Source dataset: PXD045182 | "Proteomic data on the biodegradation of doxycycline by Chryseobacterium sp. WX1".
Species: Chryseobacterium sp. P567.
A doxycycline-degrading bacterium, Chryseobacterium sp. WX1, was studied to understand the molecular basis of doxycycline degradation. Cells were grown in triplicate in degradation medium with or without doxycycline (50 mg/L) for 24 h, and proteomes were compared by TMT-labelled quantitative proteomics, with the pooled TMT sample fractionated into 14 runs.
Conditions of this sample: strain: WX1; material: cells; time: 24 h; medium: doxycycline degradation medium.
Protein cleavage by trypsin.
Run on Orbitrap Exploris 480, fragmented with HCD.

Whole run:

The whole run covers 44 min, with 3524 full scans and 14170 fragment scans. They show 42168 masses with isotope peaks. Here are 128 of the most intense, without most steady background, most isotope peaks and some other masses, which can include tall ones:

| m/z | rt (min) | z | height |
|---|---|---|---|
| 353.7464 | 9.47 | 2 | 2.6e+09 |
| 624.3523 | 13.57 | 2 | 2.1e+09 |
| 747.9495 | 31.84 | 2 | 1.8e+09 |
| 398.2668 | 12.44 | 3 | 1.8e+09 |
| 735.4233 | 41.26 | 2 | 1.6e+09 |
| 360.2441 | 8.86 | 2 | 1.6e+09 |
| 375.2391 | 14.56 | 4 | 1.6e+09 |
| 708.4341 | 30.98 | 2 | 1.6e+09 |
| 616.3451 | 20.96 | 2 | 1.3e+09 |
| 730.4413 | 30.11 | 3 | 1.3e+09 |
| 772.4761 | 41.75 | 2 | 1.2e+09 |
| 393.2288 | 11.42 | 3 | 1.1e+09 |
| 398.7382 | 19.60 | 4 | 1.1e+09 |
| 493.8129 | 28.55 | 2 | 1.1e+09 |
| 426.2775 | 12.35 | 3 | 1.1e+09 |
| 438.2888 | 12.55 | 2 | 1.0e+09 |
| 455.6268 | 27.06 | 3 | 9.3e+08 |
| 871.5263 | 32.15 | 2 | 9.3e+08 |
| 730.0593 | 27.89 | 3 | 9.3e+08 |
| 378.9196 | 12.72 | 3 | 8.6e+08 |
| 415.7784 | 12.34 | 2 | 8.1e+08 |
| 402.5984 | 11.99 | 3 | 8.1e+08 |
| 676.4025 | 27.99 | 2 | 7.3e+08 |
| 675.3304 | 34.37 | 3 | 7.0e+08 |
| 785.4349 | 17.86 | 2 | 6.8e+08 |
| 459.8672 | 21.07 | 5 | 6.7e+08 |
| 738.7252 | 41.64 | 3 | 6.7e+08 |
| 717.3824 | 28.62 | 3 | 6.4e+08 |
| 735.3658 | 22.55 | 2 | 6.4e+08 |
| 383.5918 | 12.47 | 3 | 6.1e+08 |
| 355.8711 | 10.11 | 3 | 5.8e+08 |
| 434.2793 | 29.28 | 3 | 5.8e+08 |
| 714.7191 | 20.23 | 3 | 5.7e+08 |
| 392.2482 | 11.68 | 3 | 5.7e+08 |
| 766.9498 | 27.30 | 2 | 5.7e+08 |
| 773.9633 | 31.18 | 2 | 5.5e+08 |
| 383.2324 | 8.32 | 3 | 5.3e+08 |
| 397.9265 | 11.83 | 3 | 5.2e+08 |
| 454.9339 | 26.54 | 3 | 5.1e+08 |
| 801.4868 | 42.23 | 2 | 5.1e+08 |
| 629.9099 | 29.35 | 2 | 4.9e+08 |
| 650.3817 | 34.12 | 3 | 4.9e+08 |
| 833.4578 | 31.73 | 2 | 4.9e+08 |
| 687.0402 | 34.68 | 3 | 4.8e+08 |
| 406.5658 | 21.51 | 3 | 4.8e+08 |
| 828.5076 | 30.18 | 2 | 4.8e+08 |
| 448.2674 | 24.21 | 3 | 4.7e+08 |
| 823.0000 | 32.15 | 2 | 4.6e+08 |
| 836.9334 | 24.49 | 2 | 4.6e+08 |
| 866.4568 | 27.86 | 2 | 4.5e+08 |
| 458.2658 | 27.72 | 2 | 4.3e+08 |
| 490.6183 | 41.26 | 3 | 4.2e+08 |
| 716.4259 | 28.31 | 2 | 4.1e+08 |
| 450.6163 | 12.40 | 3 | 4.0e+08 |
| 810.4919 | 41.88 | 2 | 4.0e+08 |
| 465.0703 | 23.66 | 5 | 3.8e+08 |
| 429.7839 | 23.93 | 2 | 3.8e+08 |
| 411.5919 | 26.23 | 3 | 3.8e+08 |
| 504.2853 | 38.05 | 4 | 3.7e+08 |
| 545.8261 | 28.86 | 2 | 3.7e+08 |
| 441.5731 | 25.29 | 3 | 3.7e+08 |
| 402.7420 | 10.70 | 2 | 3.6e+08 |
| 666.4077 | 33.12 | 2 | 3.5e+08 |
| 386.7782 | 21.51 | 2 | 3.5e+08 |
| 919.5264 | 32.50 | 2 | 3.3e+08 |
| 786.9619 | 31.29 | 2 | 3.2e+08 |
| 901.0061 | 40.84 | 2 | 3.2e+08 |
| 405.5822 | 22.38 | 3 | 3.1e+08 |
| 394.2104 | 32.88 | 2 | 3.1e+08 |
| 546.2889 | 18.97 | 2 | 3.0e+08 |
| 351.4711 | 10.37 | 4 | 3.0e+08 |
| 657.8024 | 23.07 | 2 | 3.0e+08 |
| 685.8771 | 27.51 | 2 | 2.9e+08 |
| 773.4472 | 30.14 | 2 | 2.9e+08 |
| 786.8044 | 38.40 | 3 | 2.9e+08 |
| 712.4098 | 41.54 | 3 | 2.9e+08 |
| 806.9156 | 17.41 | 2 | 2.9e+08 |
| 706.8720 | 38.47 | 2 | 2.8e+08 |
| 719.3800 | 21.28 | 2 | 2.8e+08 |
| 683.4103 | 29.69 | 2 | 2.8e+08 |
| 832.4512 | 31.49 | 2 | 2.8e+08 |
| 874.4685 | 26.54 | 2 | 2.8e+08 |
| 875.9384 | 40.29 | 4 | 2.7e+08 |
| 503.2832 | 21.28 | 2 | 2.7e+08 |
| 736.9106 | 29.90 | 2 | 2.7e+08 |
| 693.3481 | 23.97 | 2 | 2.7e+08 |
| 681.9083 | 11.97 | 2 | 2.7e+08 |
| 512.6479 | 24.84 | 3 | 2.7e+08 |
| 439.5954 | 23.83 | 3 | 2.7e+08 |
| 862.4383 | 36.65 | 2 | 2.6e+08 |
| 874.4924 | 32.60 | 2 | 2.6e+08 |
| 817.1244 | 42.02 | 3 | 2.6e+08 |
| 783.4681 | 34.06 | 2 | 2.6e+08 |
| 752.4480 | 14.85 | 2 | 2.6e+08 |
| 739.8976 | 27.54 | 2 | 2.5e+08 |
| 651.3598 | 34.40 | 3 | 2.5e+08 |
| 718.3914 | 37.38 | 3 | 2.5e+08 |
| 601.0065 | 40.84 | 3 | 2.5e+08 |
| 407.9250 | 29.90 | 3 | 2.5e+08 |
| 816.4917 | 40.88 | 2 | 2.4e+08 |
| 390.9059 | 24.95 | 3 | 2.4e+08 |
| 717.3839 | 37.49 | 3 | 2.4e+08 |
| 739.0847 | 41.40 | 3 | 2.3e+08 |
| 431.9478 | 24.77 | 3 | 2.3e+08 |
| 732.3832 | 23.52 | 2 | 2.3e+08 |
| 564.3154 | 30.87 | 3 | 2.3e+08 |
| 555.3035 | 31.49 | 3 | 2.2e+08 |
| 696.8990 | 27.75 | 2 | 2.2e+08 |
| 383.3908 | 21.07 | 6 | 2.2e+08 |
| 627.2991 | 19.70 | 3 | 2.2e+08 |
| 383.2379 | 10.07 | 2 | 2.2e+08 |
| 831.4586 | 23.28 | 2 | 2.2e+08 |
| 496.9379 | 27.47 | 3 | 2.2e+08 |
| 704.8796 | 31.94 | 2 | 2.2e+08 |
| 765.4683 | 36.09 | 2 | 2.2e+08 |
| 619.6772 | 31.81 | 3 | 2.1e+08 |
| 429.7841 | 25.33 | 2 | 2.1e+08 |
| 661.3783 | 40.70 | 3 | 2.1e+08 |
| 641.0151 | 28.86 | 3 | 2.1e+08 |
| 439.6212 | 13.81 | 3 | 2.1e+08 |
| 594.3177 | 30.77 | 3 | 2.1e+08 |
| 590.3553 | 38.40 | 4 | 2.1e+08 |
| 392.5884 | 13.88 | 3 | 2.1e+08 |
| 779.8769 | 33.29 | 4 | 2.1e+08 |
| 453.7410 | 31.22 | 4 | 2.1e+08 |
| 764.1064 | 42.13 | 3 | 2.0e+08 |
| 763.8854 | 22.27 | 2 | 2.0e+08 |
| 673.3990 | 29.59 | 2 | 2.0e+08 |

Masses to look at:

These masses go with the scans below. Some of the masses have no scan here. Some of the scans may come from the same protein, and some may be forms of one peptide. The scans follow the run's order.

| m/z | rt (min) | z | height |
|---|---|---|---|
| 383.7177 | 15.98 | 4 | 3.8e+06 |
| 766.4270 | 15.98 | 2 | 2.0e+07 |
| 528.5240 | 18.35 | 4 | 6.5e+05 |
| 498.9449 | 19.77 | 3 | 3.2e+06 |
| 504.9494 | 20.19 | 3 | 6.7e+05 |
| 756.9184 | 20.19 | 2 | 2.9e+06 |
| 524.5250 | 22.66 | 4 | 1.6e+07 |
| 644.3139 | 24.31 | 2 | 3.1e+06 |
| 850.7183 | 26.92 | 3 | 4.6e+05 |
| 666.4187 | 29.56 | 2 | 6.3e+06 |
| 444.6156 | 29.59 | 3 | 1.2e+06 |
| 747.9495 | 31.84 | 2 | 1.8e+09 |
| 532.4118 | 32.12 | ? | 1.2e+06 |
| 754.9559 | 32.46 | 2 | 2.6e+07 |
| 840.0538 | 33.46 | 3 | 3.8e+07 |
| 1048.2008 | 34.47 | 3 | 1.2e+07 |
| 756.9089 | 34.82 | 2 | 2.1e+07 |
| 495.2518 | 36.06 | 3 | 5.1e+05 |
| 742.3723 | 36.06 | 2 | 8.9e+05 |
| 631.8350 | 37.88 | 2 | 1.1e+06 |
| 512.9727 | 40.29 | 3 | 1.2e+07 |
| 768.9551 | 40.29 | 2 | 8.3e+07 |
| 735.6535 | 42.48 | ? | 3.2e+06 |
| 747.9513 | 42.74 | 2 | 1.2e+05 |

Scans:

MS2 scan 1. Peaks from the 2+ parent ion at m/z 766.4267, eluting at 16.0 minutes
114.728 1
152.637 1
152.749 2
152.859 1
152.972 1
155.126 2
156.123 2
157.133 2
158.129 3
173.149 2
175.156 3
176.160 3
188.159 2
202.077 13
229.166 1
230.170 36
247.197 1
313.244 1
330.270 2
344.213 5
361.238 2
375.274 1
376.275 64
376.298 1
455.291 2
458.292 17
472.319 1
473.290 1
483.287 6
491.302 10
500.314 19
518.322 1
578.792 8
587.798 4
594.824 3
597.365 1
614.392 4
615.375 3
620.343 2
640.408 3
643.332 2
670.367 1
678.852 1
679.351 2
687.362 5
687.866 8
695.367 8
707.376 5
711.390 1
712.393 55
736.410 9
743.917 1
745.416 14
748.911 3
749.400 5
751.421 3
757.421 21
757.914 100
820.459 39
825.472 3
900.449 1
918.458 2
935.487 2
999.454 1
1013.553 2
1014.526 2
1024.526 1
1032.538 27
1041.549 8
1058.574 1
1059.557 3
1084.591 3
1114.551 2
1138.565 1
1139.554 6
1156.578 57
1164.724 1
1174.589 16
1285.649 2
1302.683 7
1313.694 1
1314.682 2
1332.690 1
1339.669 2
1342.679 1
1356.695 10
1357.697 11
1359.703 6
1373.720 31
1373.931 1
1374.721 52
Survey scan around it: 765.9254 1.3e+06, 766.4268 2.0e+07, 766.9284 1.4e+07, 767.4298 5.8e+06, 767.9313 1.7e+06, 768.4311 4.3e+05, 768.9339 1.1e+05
Identified fragments: {"757.914": "precursor-NH3^2", "376.275": "y_1", "1156.578": "b_8", "712.393": "b_4", "820.459": "y_5", "230.170": "tag ion", "1032.538": "y_7", "757.421": "precursor-H2O^2", "500.314": "b_2", "491.302": "y_2", "1041.549": "b_7", "578.792": "b_8^2", "695.367": "b_4-NH3", "1139.554": "b_8-NH3", "483.287": "b_2-NH3", "344.213": "b_1", "707.376": "y_4", "825.472": "b_5", "594.824": "y_8^2", "1013.553": "a_7", "620.343": "y_3", "918.458": "y_6-NH3", "935.487": "y_6", "1014.526": "y_7-H2O", "472.319": "a_2", "1138.565": "b_8-H2O", "473.290": "y_2-H2O", "1024.526": "b_7-NH3", "597.365": "b_3"}
Plausible peptides:
#1 (tmt)-NRPDLSEDK(tmt) (0.99)

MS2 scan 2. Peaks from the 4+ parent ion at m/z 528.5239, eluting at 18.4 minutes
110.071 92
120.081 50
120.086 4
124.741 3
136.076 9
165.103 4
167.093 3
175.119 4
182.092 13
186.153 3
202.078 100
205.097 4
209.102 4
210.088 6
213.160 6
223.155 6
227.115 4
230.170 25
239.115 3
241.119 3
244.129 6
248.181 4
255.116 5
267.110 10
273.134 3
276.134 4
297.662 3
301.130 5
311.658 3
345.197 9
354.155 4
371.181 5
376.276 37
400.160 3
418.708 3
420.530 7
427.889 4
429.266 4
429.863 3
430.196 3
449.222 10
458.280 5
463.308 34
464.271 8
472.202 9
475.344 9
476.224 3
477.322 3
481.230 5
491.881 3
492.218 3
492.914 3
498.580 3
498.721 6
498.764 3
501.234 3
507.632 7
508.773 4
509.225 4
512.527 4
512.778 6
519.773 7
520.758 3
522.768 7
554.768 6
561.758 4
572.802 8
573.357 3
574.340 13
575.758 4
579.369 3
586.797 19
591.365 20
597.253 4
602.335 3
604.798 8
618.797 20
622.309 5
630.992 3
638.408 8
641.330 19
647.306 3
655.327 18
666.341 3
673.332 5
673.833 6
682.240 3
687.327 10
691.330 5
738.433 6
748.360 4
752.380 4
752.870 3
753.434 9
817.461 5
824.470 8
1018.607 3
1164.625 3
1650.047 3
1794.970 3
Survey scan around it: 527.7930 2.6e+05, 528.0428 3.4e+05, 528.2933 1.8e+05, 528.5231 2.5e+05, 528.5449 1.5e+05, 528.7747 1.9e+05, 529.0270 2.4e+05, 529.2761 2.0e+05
Identified fragments: {"110.071": "imm(H)", "120.081": "imm(F)", "376.276": "y_1", "463.308": "y_2", "230.170": "tag ion", "591.365": "y_3", "618.797": "b_8^2", "574.340": "y_3-NH3", "687.327": "b_9^2", "345.197": "b_1", "464.271": "a_2", "554.768": "b_7^2", "738.433": "y_4", "512.778": "precursor-CH4SO^4 isotope", "512.527": "precursor-CH4SO^4", "492.218": "int. PEQH", "573.357": "y_3-H2O"}
Plausible peptides:
#1 (tmt)-DFM(ox)SRPEQHFQSK(tmt) (0.99)

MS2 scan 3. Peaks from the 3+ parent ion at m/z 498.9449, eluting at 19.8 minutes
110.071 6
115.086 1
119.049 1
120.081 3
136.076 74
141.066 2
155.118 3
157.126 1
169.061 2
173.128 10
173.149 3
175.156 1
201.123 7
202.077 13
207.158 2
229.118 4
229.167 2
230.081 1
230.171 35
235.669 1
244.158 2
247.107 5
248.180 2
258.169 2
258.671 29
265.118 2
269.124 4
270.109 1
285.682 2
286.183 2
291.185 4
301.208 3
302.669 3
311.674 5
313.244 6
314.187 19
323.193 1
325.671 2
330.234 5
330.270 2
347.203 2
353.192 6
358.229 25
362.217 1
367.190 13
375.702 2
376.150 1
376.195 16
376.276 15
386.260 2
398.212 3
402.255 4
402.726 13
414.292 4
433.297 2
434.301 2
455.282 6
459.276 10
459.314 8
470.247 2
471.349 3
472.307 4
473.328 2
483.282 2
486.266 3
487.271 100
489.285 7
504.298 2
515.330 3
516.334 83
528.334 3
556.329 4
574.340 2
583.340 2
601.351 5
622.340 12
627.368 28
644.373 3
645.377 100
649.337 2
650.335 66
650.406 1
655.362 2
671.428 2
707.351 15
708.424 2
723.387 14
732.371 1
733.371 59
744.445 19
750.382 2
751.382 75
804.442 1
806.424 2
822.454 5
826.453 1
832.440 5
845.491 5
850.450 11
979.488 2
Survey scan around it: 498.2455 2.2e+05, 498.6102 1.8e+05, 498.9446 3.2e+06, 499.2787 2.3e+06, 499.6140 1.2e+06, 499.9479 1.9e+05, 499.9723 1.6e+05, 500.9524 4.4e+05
Identified fragments: {"487.271": "b_2", "645.377": "y_4", "516.334": "y_3", "751.382": "b_4", "136.076": "imm(Y)", "650.335": "b_3", "733.371": "b_4-H2O", "230.171": "tag ion", "258.671": "y_3^2", "627.368": "y_4-H2O", "358.229": "b_1", "744.445": "y_5", "314.187": "y_4-H2O^2", "376.276": "y_1", "723.387": "a_4", "622.340": "a_3", "850.450": "b_5", "173.128": "int. TV-CO", "459.276": "a_2", "459.314": "y_2", "201.123": "int. TV", "822.454": "a_5", "247.107": "int. YT-H2O", "832.440": "b_5-H2O", "845.491": "y_6", "330.234": "a_1", "229.118": "int. VE", "265.118": "int. YT", "979.488": "b_6", "141.066": "int. GT(-h2o)", "470.247": "b_2-NH3", "323.193": "y_4^2", "270.109": "int. EGT(-h2o)"}
Plausible peptides:
#1 (tmt)-QEYTVEGT(-h2o)K(tmt) (0.90)

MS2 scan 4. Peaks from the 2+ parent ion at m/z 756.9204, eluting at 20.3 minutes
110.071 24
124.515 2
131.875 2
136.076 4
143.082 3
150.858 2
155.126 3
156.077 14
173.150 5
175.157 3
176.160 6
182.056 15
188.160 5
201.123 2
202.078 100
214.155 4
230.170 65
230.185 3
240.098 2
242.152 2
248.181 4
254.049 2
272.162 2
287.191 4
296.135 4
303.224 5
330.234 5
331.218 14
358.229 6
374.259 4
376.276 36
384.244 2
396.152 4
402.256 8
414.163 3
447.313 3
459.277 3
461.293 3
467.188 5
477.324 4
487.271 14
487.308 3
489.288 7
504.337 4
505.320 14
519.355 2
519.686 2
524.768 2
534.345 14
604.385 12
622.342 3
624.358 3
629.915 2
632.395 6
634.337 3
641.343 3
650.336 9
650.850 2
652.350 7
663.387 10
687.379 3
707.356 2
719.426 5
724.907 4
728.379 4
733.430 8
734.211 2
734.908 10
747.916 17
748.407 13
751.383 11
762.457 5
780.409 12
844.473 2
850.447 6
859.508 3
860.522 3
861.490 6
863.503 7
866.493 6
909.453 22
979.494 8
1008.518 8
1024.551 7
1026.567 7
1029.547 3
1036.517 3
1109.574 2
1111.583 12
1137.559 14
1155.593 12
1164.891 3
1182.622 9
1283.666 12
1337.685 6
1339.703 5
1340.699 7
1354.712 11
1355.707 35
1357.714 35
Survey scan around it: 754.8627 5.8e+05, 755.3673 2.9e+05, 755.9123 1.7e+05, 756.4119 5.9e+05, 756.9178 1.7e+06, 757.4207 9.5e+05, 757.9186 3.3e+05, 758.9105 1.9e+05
Compared with scan 3, this peptide measures about 18.01 Da heavier. The peaks in common include scan 3's b_1, b_2, b_3, b_4, b_5, b_6 and y_1. Shifted by that mass: scan 3's y_2 to 477.324, y_3 to 534.345, y_4 to 663.387, y_5 to 762.457, y_6 to 863.503.
Identified fragments: {"230.170": "tag ion", "376.276": "y_1", "747.916": "precursor-H2O^2", "487.271": "b_2", "534.345": "y_3", "1137.559": "b_8", "748.407": "precursor-NH3^2", "751.383": "b_4", "663.387": "y_4", "650.336": "b_3", "1008.518": "a_7", "979.494": "b_6", "1026.567": "y_7", "863.503": "y_6", "358.229": "b_1", "850.447": "b_5", "330.234": "a_1", "762.457": "y_5", "136.076": "imm(Y)", "477.324": "y_2", "459.277": "a_2", "622.342": "a_3", "1036.517": "b_7", "1109.574": "a_8"}
Plausible peptides:
#1 (tmt)-QEYTVEGTK(tmt) (0.99)

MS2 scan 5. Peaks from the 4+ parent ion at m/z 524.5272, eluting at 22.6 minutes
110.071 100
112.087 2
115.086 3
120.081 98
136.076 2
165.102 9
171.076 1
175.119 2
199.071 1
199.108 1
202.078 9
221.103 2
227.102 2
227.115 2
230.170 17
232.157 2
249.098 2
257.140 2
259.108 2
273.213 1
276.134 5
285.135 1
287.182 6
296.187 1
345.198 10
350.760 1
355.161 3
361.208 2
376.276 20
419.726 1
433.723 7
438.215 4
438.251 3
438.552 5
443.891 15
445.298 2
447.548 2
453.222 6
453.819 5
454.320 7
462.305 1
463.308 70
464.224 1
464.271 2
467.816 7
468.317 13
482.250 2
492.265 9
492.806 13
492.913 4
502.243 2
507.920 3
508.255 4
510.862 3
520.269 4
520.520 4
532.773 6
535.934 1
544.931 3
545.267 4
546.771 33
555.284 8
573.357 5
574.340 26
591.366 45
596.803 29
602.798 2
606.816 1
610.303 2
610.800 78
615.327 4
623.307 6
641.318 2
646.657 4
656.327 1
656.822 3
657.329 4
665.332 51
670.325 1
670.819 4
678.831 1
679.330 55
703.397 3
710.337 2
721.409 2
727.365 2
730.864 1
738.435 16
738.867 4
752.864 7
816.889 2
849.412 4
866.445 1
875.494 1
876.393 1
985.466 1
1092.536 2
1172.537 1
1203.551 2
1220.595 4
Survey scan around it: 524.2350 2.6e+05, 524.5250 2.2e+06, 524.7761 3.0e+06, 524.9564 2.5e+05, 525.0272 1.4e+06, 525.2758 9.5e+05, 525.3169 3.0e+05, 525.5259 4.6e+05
Compared with scan 2, this peptide measures about 15.99 Da lighter. Recurring here: scan 2's b_1, y_1, y_2, y_3 and y_4. Moved by the same mass, divided by the ion's charge: scan 2's b_7^2 to 546.771, b_8^2 to 610.800, b_9^2 to 679.330.
Identified fragments: {"110.071": "imm(H)", "120.081": "imm(F)", "610.800": "b_8^2", "463.308": "y_2", "679.330": "b_9^2", "591.366": "y_3", "546.771": "b_7^2", "574.340": "y_3-NH3", "376.276": "y_1", "230.170": "tag ion", "738.435": "y_4", "345.198": "b_1", "492.265": "b_2", "752.864": "b_10^2", "433.723": "b_5^2", "453.222": "b_9^3", "287.182": "y_3-H2O^2", "623.307": "b_3", "573.357": "y_3-H2O", "276.134": "int. FQ", "1220.595": "b_8", "849.412": "b_5-NH3", "520.520": "precursor-NH3^4 isotope", "615.327": "y_8^2", "520.269": "precursor-NH3^4", "670.819": "b_9-NH3^2", "545.267": "b_11^3 isotope", "438.251": "y_5^2", "544.931": "b_11^3", "355.161": "int. PEQ", "710.337": "b_4", "721.409": "y_4-NH3", "361.208": "y_4-NH3^2", "445.298": "y_2-H2O", "1092.536": "b_7", "232.157": "y_2^2", "502.243": "b_10^3", "482.250": "b_6^2", "257.140": "int. HF-CO", "227.102": "int. PE", "112.087": "imm(R-NH3)", "816.889": "b_11^2", "464.271": "a_2", "285.135": "int. HF", "670.325": "b_9-H2O^2", "875.494": "y_5", "199.108": "int. PE-CO", "866.445": "b_5", "296.187": "y_3^2", "606.816": "y_8-NH3^2"}
Plausible peptides:
#1 (tmt)-DFMSRPEQHFQSK(tmt) (0.99)

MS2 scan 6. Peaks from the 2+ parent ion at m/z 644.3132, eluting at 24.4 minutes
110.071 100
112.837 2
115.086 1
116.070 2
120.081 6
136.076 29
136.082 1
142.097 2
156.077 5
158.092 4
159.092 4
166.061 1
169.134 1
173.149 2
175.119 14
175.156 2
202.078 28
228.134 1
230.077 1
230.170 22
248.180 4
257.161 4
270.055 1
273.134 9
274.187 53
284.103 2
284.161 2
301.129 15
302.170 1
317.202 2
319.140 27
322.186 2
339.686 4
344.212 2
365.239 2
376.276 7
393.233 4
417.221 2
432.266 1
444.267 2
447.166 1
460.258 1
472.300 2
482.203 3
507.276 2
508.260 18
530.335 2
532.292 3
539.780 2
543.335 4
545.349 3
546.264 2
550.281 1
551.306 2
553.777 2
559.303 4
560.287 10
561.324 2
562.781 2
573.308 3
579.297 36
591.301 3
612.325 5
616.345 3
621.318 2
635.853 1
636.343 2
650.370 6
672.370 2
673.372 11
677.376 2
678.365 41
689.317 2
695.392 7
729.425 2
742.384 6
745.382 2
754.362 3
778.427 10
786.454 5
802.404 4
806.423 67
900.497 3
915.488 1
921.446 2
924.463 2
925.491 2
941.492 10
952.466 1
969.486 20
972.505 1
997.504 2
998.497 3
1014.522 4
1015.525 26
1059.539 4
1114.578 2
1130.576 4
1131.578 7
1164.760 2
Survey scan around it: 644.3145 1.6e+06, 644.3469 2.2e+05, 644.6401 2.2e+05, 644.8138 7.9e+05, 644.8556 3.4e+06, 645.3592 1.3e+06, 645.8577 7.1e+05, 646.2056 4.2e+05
Identified fragments: {"110.071": "imm(H)", "806.423": "b_5", "678.365": "b_4", "579.297": "b_3", "136.076": "imm(Y)", "319.140": "y_2", "230.170": "tag ion", "969.486": "b_6", "508.260": "b_2", "301.129": "y_2-H2O", "941.492": "a_6", "778.427": "a_5", "650.370": "a_4", "393.233": "b_1", "482.203": "y_3", "551.306": "a_3", "365.239": "a_1", "553.777": "b_7^2", "952.466": "b_6-NH3", "228.134": "int. VQ"}
Plausible peptides:
#1 (tmt)-YDAVQYHY (0.99)

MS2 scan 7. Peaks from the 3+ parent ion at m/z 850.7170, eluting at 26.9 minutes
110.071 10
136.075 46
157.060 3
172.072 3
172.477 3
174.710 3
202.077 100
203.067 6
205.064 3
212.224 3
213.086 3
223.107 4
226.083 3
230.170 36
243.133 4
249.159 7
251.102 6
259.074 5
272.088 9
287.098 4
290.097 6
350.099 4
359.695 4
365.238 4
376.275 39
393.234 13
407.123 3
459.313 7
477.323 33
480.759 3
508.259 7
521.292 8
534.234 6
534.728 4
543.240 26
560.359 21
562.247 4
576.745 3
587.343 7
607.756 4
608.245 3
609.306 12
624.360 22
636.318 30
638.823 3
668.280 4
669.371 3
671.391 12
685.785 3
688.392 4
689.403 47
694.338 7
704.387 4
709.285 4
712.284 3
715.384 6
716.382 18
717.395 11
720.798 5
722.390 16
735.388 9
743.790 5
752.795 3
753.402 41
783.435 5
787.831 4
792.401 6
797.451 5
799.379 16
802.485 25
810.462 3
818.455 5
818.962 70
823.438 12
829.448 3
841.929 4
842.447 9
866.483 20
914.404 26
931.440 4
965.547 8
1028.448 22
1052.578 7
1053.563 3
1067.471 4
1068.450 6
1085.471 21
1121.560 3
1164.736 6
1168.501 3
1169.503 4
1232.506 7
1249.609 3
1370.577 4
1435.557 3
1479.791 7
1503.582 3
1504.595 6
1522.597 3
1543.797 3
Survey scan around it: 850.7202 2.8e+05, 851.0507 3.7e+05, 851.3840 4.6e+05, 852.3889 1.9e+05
Identified fragments: {"689.403": "y_4-CH4SO", "136.075": "imm(Y)", "753.402": "y_4", "376.275": "y_1", "230.170": "tag ion", "477.323": "y_2", "636.318": "b_3", "914.404": "b_5", "802.485": "y_5-CH4SO", "624.360": "y_3", "1028.448": "b_6", "1085.471": "b_7", "560.359": "y_3-CH4SO", "866.483": "y_5", "799.379": "b_4", "393.234": "b_1", "735.388": "y_4-H2O", "272.088": "int. SDS-H2O", "521.292": "b_2", "965.547": "y_6-CH4SO", "1052.578": "y_7-CH4SO", "1232.506": "b_8", "459.313": "y_2-H2O", "1068.450": "b_7-NH3", "290.097": "int. SDS", "1504.595": "b_11-H2O isotope", "1067.471": "b_7-H2O", "1169.503": "b_8-CH4SO isotope", "287.098": "int. DNG", "350.099": "int. M(ox)SD", "365.238": "a_1", "407.123": "int. GM(ox)SD", "1503.582": "b_11-H2O", "1168.501": "b_8-CH4SO"}
Plausible peptides:
#1 (tmt)-YQDYDNGM(ox)SDSYIEM(ox)TK(tmt) (0.99)

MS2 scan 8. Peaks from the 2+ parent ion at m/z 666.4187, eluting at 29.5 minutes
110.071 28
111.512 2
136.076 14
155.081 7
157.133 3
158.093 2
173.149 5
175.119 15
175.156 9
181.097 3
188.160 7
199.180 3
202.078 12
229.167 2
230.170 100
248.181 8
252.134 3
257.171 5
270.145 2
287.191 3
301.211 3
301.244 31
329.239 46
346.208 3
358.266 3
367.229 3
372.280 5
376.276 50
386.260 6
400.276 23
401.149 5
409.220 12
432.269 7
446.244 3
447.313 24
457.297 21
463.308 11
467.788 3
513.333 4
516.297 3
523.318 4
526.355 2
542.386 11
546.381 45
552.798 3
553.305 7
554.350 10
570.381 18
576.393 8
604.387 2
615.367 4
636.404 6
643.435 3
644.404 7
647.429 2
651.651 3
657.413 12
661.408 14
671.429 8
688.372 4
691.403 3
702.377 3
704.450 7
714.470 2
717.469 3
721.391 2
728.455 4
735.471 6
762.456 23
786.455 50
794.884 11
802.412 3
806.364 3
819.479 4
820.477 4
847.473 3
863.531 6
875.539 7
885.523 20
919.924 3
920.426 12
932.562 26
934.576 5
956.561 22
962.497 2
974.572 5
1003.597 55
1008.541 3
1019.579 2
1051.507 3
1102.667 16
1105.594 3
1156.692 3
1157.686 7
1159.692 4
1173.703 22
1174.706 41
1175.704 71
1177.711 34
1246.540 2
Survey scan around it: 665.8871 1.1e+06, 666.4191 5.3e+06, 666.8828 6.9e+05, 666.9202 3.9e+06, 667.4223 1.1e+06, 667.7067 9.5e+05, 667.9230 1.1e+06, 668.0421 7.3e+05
Identified fragments: {"230.170": "tag ion", "1003.597": "y_8", "376.276": "y_1", "786.455": "b_6", "329.239": "b_1", "546.381": "y_3", "301.244": "a_1", "932.562": "y_7", "447.313": "y_2", "400.276": "b_2", "762.456": "y_5", "956.561": "b_8", "457.297": "b_3", "885.523": "b_7", "570.381": "b_4", "661.408": "y_4", "657.413": "precursor-H2O^2", "542.386": "a_4", "671.429": "b_5", "875.539": "y_6", "372.280": "a_2", "358.266": "y_1-H2O", "643.435": "a_5"}
Plausible peptides:
#1 (tmt)-VAGLTDVAK(tmt) (0.99)

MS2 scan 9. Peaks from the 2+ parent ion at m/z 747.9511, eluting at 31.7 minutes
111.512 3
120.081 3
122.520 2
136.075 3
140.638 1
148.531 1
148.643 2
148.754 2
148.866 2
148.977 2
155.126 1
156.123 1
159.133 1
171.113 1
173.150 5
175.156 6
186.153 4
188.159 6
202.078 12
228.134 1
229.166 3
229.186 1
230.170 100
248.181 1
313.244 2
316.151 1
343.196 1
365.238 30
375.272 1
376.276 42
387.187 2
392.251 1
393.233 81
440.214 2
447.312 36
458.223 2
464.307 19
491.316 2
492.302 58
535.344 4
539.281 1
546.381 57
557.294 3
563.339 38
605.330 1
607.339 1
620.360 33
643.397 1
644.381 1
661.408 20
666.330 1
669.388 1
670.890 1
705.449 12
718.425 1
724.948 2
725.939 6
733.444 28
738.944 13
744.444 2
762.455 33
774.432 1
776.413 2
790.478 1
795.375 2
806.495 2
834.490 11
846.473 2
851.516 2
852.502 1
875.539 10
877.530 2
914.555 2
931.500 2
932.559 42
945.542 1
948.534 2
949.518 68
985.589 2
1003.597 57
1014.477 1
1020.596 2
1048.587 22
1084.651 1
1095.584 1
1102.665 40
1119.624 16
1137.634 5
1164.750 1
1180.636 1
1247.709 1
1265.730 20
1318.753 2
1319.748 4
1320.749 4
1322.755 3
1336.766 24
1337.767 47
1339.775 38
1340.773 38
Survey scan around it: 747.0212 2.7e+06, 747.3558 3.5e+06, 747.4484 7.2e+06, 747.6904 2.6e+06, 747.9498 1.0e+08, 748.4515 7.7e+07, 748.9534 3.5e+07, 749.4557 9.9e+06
Relative to scan 8, the neutral mass is about 163.06 Da heavier. Shared peaks include that scan's y_1, y_2, y_3, y_4, y_5, y_6, y_7 and y_8. Shifted by that mass: scan 8's b_1 to 492.302 (b_2 here), b_2 to 563.339 (b_3 here), b_3 to 620.360 (b_4 here), b_4 to 733.444 (b_5 here), b_5 to 834.490 (b_6 here).
Identified fragments: {"230.170": "tag ion", "393.233": "b_1", "949.518": "b_7", "492.302": "b_2", "1003.597": "y_8", "546.381": "y_3", "932.559": "y_7", "376.276": "y_1", "1102.665": "y_9", "563.339": "b_3", "447.312": "y_2", "620.360": "b_4", "762.455": "y_5", "365.238": "a_1", "733.444": "b_5", "1048.587": "b_8", "661.408": "y_4", "464.307": "a_2", "1119.624": "b_9", "738.944": "precursor-H2O^2", "705.449": "a_5", "834.490": "b_6", "875.539": "y_6", "535.344": "a_3", "136.075": "imm(Y)", "1020.596": "a_8", "931.500": "b_7-H2O", "985.589": "y_8-H2O", "806.495": "a_6", "387.187": "int. GLTD", "744.444": "y_5-H2O", "914.555": "y_7-H2O", "228.134": "int. VAG", "644.381": "y_4-NH3", "1084.651": "y_9-H2O", "316.151": "int. TDV", "643.397": "y_4-H2O", "343.196": "int. AGLT", "171.113": "int. VA"}
Plausible peptides:
#1 (tmt)-YVAGLTDVAK(tmt) (0.99)

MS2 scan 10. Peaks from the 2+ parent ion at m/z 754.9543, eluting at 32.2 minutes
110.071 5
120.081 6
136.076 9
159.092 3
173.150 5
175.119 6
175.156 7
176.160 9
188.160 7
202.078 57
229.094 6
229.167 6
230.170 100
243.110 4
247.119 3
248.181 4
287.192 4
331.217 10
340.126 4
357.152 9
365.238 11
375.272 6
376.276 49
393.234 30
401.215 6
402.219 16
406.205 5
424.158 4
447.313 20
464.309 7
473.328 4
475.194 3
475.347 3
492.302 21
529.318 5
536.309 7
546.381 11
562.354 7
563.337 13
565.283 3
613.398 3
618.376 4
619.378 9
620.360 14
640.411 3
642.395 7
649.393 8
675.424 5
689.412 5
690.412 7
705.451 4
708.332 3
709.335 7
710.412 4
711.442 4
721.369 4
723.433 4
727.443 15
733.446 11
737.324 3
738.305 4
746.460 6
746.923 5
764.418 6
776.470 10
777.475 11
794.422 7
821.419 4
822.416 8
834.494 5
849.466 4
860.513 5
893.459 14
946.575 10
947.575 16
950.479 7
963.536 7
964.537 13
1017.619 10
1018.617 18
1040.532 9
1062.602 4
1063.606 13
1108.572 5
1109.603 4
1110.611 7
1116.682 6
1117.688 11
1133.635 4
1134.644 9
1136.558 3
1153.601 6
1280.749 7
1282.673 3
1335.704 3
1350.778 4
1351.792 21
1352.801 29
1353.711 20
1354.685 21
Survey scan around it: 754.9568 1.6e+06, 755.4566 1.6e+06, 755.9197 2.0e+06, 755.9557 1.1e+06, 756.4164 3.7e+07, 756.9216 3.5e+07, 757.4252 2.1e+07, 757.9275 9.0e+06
Identified fragments: no assignments
Plausible peptides: not identified

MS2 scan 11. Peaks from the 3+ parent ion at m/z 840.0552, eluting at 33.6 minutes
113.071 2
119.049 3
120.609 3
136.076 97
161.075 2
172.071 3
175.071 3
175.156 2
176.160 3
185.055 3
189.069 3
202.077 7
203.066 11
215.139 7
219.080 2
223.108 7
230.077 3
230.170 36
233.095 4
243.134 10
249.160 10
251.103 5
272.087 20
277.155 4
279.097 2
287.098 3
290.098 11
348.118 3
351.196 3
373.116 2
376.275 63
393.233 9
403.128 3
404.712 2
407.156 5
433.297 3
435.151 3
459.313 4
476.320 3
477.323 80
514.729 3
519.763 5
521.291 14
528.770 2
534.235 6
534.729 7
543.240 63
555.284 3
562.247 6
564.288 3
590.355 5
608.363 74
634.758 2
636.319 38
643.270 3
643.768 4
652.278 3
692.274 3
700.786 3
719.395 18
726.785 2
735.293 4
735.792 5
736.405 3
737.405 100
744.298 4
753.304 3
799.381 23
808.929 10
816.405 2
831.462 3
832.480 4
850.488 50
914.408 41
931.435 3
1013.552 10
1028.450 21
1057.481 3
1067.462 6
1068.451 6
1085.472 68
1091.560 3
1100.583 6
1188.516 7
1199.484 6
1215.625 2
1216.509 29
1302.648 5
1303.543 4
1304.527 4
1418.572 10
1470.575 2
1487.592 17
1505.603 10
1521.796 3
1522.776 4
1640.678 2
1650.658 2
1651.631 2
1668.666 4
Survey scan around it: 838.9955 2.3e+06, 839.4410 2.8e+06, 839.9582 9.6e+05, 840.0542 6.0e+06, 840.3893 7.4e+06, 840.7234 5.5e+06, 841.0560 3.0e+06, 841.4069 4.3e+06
Relative to scan 7, this peptide measures about 31.99 Da lighter. Recurring here: that scan's b_2, b_3, b_4, b_5, b_6, b_7, y_1 and y_2.
Identified fragments: {"737.405": "y_4", "136.076": "imm(Y)", "477.323": "y_2", "608.363": "y_3", "1085.472": "b_7", "376.275": "y_1", "850.488": "y_5", "914.408": "b_5", "636.319": "b_3", "230.170": "tag ion", "1216.509": "b_8", "799.381": "b_4", "1028.450": "b_6", "272.087": "int. SDS-H2O", "719.395": "y_4-H2O", "1487.592": "b_11-H2O", "521.291": "b_2", "203.066": "int. SD", "290.098": "int. SDS", "1418.572": "b_10", "243.134": "int. IE", "249.160": "int. YI-CO", "1013.552": "y_6", "1505.603": "b_11", "393.233": "b_1", "223.108": "int. SY-CO", "1188.516": "a_8", "215.139": "int. IE-CO", "1068.451": "b_7-NH3", "1067.462": "b_7-H2O", "1199.484": "b_8-NH3", "1100.583": "y_7", "590.355": "y_3-H2O", "1302.648": "y_9", "251.103": "int. SY", "407.156": "int. QDY", "459.313": "y_2-H2O", "1668.666": "b_12", "277.155": "int. YI", "1303.543": "b_9", "233.095": "int. MT", "832.480": "y_5-H2O", "230.077": "int. DN", "172.071": "int. NG", "1057.481": "a_7", "287.098": "int. DNG", "189.069": "int. GM", "185.055": "int. SD-H2O", "175.071": "int. SD-CO", "1640.678": "a_12", "219.080": "int. MS", "161.075": "int. GM-CO", "1650.658": "b_12-H2O", "1651.631": "b_12-NH3", "279.097": "int. DY"}
Plausible peptides:
#1 (tmt)-YQDYDNGMSDSYIEMTK(tmt) (0.99)

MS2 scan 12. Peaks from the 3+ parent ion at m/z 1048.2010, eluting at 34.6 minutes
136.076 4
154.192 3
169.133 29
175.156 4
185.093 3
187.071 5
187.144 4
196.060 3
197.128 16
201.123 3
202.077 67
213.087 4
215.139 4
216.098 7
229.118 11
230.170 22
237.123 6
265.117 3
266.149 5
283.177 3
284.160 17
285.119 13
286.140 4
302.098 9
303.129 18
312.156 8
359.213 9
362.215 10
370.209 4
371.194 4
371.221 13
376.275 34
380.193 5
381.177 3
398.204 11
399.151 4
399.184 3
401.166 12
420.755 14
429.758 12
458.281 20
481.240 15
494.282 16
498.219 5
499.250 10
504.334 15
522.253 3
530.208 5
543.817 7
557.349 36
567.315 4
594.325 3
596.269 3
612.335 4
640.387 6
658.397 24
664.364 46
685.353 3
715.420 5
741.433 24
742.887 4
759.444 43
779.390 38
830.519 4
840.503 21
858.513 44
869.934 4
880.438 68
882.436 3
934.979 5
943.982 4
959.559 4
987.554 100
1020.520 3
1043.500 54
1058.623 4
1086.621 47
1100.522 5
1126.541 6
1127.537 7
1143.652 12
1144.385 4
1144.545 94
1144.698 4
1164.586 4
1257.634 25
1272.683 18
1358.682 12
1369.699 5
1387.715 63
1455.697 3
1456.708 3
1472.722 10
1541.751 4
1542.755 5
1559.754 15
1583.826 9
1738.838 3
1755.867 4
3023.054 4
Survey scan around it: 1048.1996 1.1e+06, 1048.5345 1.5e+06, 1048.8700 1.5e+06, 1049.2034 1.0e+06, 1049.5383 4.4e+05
Identified fragments: {"987.554": "b_7", "1144.545": "y_7", "880.438": "y_5", "1387.715": "b_11", "1043.500": "y_6", "1086.621": "b_8", "664.364": "y_3", "858.513": "b_6", "759.444": "b_5", "779.390": "y_4", "557.349": "b_3", "376.275": "y_1", "169.133": "int. PV-CO", "1257.634": "y_8", "658.397": "b_4", "741.433": "b_5-H2O", "230.170": "tag ion", "840.503": "b_6-H2O", "458.281": "b_2", "303.129": "int. SNT", "1272.683": "b_10", "284.160": "int. PVS", "197.128": "int. PV", "504.334": "y_2", "1559.754": "y_11", "285.119": "int. SNT-H2O", "1143.652": "b_9", "1358.682": "y_9", "401.166": "int. VGED", "229.118": "int. VE", "398.204": "int. PVSN", "499.250": "int. PVSNT", "1472.722": "y_10", "1583.826": "b_13", "302.098": "int. GED", "359.213": "b_1", "312.156": "int. DPV", "216.098": "int. NT", "1127.537": "y_7-H2O isotope", "640.387": "b_4-H2O", "1126.541": "y_7-H2O", "237.123": "int. TY-CO", "1369.699": "b_11-H2O", "1542.755": "y_11-H2O isotope", "187.071": "int. GE", "266.149": "int. PVS-H2O", "136.076": "imm(Y)", "1755.867": "y_13", "1541.751": "y_11-H2O", "213.087": "int. DP", "830.519": "a_6", "399.151": "int. GEDP", "187.144": "int. TI-CO", "612.335": "int. PVSNTI", "1058.623": "a_8", "959.559": "a_7", "286.140": "int. EVG", "215.139": "int. TI", "869.934": "y_13-NH3^2", "265.117": "int. TY", "1456.708": "y_10-NH3 isotope", "1738.838": "y_13-NH3", "399.184": "int. DPVS", "1455.697": "y_10-NH3", "522.253": "y_6^2", "201.123": "int. VT", "185.093": "int. DP-CO"}
Plausible peptides:
#1 (tmt)-EVVTTVEVGEDPVSNTITYTDC(cam)QK(tmt) (0.99)

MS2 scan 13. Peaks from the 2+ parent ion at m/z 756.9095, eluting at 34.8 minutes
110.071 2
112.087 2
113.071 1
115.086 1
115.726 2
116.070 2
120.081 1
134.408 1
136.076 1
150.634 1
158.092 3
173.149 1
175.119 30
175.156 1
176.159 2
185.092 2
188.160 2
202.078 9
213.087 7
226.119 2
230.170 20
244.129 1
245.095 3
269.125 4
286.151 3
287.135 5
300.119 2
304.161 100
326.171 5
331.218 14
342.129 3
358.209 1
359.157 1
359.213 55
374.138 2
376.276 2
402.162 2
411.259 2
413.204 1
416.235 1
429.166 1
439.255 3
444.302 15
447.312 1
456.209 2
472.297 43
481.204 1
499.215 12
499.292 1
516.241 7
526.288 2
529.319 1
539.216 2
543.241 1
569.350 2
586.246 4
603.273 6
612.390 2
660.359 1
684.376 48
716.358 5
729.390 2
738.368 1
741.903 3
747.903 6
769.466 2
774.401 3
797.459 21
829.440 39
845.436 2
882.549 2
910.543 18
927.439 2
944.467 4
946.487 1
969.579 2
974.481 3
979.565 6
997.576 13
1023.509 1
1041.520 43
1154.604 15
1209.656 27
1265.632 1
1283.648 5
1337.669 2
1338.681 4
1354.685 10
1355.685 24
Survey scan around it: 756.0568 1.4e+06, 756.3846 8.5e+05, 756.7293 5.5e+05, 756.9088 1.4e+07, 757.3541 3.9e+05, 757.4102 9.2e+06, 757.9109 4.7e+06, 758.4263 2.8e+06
Identified fragments: {"304.161": "y_2", "359.213": "b_1", "684.376": "b_4", "1041.520": "y_9", "472.297": "b_2", "829.440": "y_7", "175.119": "y_1", "1209.656": "b_9", "797.459": "b_5", "230.170": "tag ion", "910.543": "b_6", "1154.604": "y_10", "444.302": "a_2", "331.218": "a_1", "997.576": "b_7", "499.215": "y_4-NH3", "516.241": "y_4", "213.087": "int. PD", "747.903": "precursor-H2O^2", "979.565": "b_7-H2O", "603.273": "y_5", "287.135": "y_2-NH3", "716.358": "y_6", "326.171": "int. LPD", "944.467": "y_8", "586.246": "y_5-NH3", "286.151": "y_2-H2O", "342.129": "int. PDE", "158.092": "y_1-NH3", "439.255": "int. LPDI", "112.087": "imm(R-NH3)", "569.350": "b_3", "969.579": "a_7", "402.162": "y_3-NH3", "526.288": "int. PDILS", "769.466": "a_5", "300.119": "int. SPD", "882.549": "a_6", "927.439": "y_8-NH3", "185.092": "int. SP", "411.259": "int. ILSP", "1023.509": "y_9-H2O", "413.204": "int. LSPD"}
Plausible peptides:
#1 (tmt)-ELPDILSPDER (0.99)

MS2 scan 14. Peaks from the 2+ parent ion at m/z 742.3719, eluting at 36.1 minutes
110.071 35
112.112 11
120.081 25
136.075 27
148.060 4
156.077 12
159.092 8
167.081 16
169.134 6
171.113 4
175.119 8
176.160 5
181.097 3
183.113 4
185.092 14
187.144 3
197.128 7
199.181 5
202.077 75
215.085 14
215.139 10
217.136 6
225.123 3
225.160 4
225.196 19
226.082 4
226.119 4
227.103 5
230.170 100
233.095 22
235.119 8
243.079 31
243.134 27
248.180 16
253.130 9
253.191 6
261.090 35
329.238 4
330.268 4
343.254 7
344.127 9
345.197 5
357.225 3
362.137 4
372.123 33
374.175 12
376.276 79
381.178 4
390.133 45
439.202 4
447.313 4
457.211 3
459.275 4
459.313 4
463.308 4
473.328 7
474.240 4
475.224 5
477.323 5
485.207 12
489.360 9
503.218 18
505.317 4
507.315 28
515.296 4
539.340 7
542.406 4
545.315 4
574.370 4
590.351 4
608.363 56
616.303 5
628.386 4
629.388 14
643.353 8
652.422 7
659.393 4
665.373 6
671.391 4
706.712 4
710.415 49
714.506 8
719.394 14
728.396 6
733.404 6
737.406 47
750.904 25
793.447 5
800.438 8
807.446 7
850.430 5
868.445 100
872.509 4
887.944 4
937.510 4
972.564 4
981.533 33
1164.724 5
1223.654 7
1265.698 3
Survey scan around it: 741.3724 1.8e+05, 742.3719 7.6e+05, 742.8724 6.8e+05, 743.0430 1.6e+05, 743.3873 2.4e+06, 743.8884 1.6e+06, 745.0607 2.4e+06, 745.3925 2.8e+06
Identified fragments: {"868.445": "y_5", "230.170": "tag ion", "376.276": "y_1", "608.363": "y_3", "737.406": "y_4", "390.133": "b_3", "261.090": "b_2", "372.123": "b_3-H2O", "981.533": "y_6", "243.079": "b_2-H2O", "507.315": "y_2", "243.134": "int. EL", "233.095": "a_2", "503.218": "b_4", "719.394": "y_4-H2O", "485.207": "b_4-H2O", "374.175": "int. MEL", "215.139": "int. EL-CO", "1223.654": "y_8", "475.224": "a_4", "616.303": "b_5", "850.430": "y_5-H2O", "362.137": "a_3", "590.351": "y_3-H2O", "225.123": "int. EL-H2O"}
Plausible peptides:
#1 EMELIMETMK(tmt) (0.95)

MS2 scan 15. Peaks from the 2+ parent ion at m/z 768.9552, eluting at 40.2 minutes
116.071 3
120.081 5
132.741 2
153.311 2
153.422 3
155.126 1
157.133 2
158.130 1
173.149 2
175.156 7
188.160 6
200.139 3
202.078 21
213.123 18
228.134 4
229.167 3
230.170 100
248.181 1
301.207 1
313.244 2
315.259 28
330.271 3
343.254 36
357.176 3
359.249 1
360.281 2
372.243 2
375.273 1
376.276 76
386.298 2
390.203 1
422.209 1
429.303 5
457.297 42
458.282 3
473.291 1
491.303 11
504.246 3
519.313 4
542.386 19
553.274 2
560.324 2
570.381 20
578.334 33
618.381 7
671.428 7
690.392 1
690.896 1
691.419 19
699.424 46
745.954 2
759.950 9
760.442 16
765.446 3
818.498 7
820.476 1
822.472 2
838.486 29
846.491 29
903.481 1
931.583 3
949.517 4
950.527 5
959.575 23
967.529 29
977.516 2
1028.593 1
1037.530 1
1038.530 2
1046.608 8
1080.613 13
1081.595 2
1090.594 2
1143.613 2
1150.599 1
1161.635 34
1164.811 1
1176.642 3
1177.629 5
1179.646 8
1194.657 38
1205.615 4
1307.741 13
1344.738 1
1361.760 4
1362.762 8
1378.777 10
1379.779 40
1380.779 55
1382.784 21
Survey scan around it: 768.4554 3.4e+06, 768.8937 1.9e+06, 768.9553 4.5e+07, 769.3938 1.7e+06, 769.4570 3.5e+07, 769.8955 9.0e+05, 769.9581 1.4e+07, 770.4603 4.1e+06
Identified fragments: {"230.170": "tag ion", "376.276": "y_1", "699.424": "b_4", "457.297": "b_2", "1194.657": "y_8", "343.254": "b_1", "1161.635": "b_8", "578.334": "y_3", "838.486": "y_5", "967.529": "y_6", "846.491": "b_5", "315.259": "a_1", "959.575": "b_6", "570.381": "b_3", "691.419": "y_4", "542.386": "a_3", "760.442": "precursor-NH3^2", "1080.613": "y_7", "491.303": "y_2", "759.950": "precursor-H2O^2", "1046.608": "b_7", "671.428": "a_4", "818.498": "a_5", "429.303": "a_2", "1177.629": "y_8-NH3", "120.081": "imm(F)", "950.527": "y_6-H2O isotope", "949.517": "y_6-H2O", "228.134": "int. NI", "357.176": "int. NIE", "200.139": "int. NI-CO", "504.246": "int. NIEF", "931.583": "a_6", "1176.642": "y_8-H2O", "560.324": "y_3-H2O", "1028.593": "b_7-H2O", "473.291": "y_2-H2O", "820.476": "y_5-H2O", "359.249": "y_1-NH3", "390.203": "int. IEF"}
Plausible peptides:
#1 (tmt)-INIEFLSDK(tmt) (0.99)

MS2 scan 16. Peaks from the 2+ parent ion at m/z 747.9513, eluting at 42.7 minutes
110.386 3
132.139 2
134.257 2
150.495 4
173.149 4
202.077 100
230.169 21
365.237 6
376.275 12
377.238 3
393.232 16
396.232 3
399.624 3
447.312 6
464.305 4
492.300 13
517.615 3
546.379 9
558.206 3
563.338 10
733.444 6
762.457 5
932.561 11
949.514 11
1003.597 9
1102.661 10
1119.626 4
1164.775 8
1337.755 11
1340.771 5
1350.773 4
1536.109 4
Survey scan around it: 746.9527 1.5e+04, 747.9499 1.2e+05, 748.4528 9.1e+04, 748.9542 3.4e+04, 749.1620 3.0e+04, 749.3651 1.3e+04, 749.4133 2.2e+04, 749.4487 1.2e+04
Same precursor as scan 9, but 11 min later. The peaks in common include that scan's b_9, y_1, y_2, y_3, y_5, y_7, y_8 and y_9.
Identified fragments: {"230.169": "tag ion", "393.232": "b_1", "492.300": "b_2", "376.275": "y_1", "932.561": "y_7", "949.514": "b_7", "563.338": "b_3", "1102.661": "y_9", "546.379": "y_3", "1003.597": "y_8", "365.237": "a_1", "447.312": "y_2", "733.444": "b_5", "762.457": "y_5", "1119.626": "b_9", "464.305": "a_2"}
Plausible peptides:
#1 (tmt)-YVAGLTDVAK(tmt) (0.99)

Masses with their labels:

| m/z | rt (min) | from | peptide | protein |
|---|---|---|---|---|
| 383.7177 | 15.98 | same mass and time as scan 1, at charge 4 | (tmt)-NRPDLSEDK(tmt) | PorT family protein (A0A411DMR1) |
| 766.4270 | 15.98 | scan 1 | (tmt)-NRPDLSEDK(tmt) | PorT family protein (A0A411DMR1) |
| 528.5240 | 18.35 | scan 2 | (tmt)-DFM(ox)SRPEQHFQSK(tmt) | YokE-like PH domain-containing protein (A0A411DQD7) |
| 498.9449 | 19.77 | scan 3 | (tmt)-QEYTVEGT(-h2o)K(tmt) | Hemin ABC transporter substrate-binding protein (A0A411DLP3) |
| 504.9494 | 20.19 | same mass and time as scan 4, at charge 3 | (tmt)-QEYTVEGTK(tmt) | Hemin ABC transporter substrate-binding protein (A0A411DLP3) |
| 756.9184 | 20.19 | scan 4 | (tmt)-QEYTVEGTK(tmt) | Hemin ABC transporter substrate-binding protein (A0A411DLP3) |
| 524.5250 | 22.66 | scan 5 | (tmt)-DFMSRPEQHFQSK(tmt) | YokE-like PH domain-containing protein (A0A411DQD7) |
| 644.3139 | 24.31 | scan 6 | (tmt)-YDAVQYHY | DUF4836 family protein (A0A411DRQ7) |
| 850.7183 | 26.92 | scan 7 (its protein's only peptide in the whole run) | (tmt)-YQDYDNGM(ox)SDSYIEM(ox)TK(tmt) | Tetratricopeptide repeat protein (A0A0N0IWW7) (rests on one peptide) |
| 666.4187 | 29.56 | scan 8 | (tmt)-VAGLTDVAK(tmt) | PorT family protein (A0A411DMR1) |
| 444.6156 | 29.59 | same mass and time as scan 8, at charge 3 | (tmt)-VAGLTDVAK(tmt) | PorT family protein (A0A411DMR1) |
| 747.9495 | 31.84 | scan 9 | (tmt)-YVAGLTDVAK(tmt) | PorT family protein (A0A411DMR1) |
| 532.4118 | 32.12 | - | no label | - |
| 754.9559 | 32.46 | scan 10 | no label | - |
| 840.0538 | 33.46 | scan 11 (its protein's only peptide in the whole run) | (tmt)-YQDYDNGMSDSYIEMTK(tmt) | Tetratricopeptide repeat protein (A0A0N0IWW7) (rests on one peptide) |
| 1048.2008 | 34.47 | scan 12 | (tmt)-EVVTTVEVGEDPVSNTITYTDC(cam)QK(tmt) | Lipocalin-like domain-containing protein (A0A411DHZ4) |
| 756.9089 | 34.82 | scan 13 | (tmt)-ELPDILSPDER | YokE-like PH domain-containing protein (A0A411DQD7) |
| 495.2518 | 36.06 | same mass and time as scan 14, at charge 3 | EMELIMETMK(tmt) | DUF4836 family protein (A0A411DRQ7) |
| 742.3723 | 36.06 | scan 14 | EMELIMETMK(tmt) | DUF4836 family protein (A0A411DRQ7) |
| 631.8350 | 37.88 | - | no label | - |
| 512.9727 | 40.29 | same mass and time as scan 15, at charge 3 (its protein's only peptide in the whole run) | (tmt)-INIEFLSDK(tmt) | DUF3127 domain-containing protein (A0AAD0YTX8) (rests on one peptide) |
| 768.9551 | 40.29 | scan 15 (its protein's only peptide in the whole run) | (tmt)-INIEFLSDK(tmt) | DUF3127 domain-containing protein (A0AAD0YTX8) (rests on one peptide) |
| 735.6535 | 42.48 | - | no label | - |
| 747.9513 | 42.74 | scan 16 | (tmt)-YVAGLTDVAK(tmt) | PorT family protein (A0A411DMR1) |

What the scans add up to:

- Scans 1, 8, 9 and 16: 3 peptides of PorT family protein (EU348_10865, A0A411DMR1, Chryseobacterium indologenes). These scans cover residues 165-183 of its 197 residues.
- Scans 2, 5 and 13: 2 peptides of YokE-like PH domain-containing protein (EU348_15935, A0A411DQD7, Chryseobacterium indologenes). These scans cover residues 31-41 and 129-141 of its 178 residues.
- Scans 6 and 14: 2 peptides of DUF4836 family protein (EU348_18380, A0A411DRQ7, Chryseobacterium indologenes). These scans cover residues 80-87 and 433-442 of its 672 residues.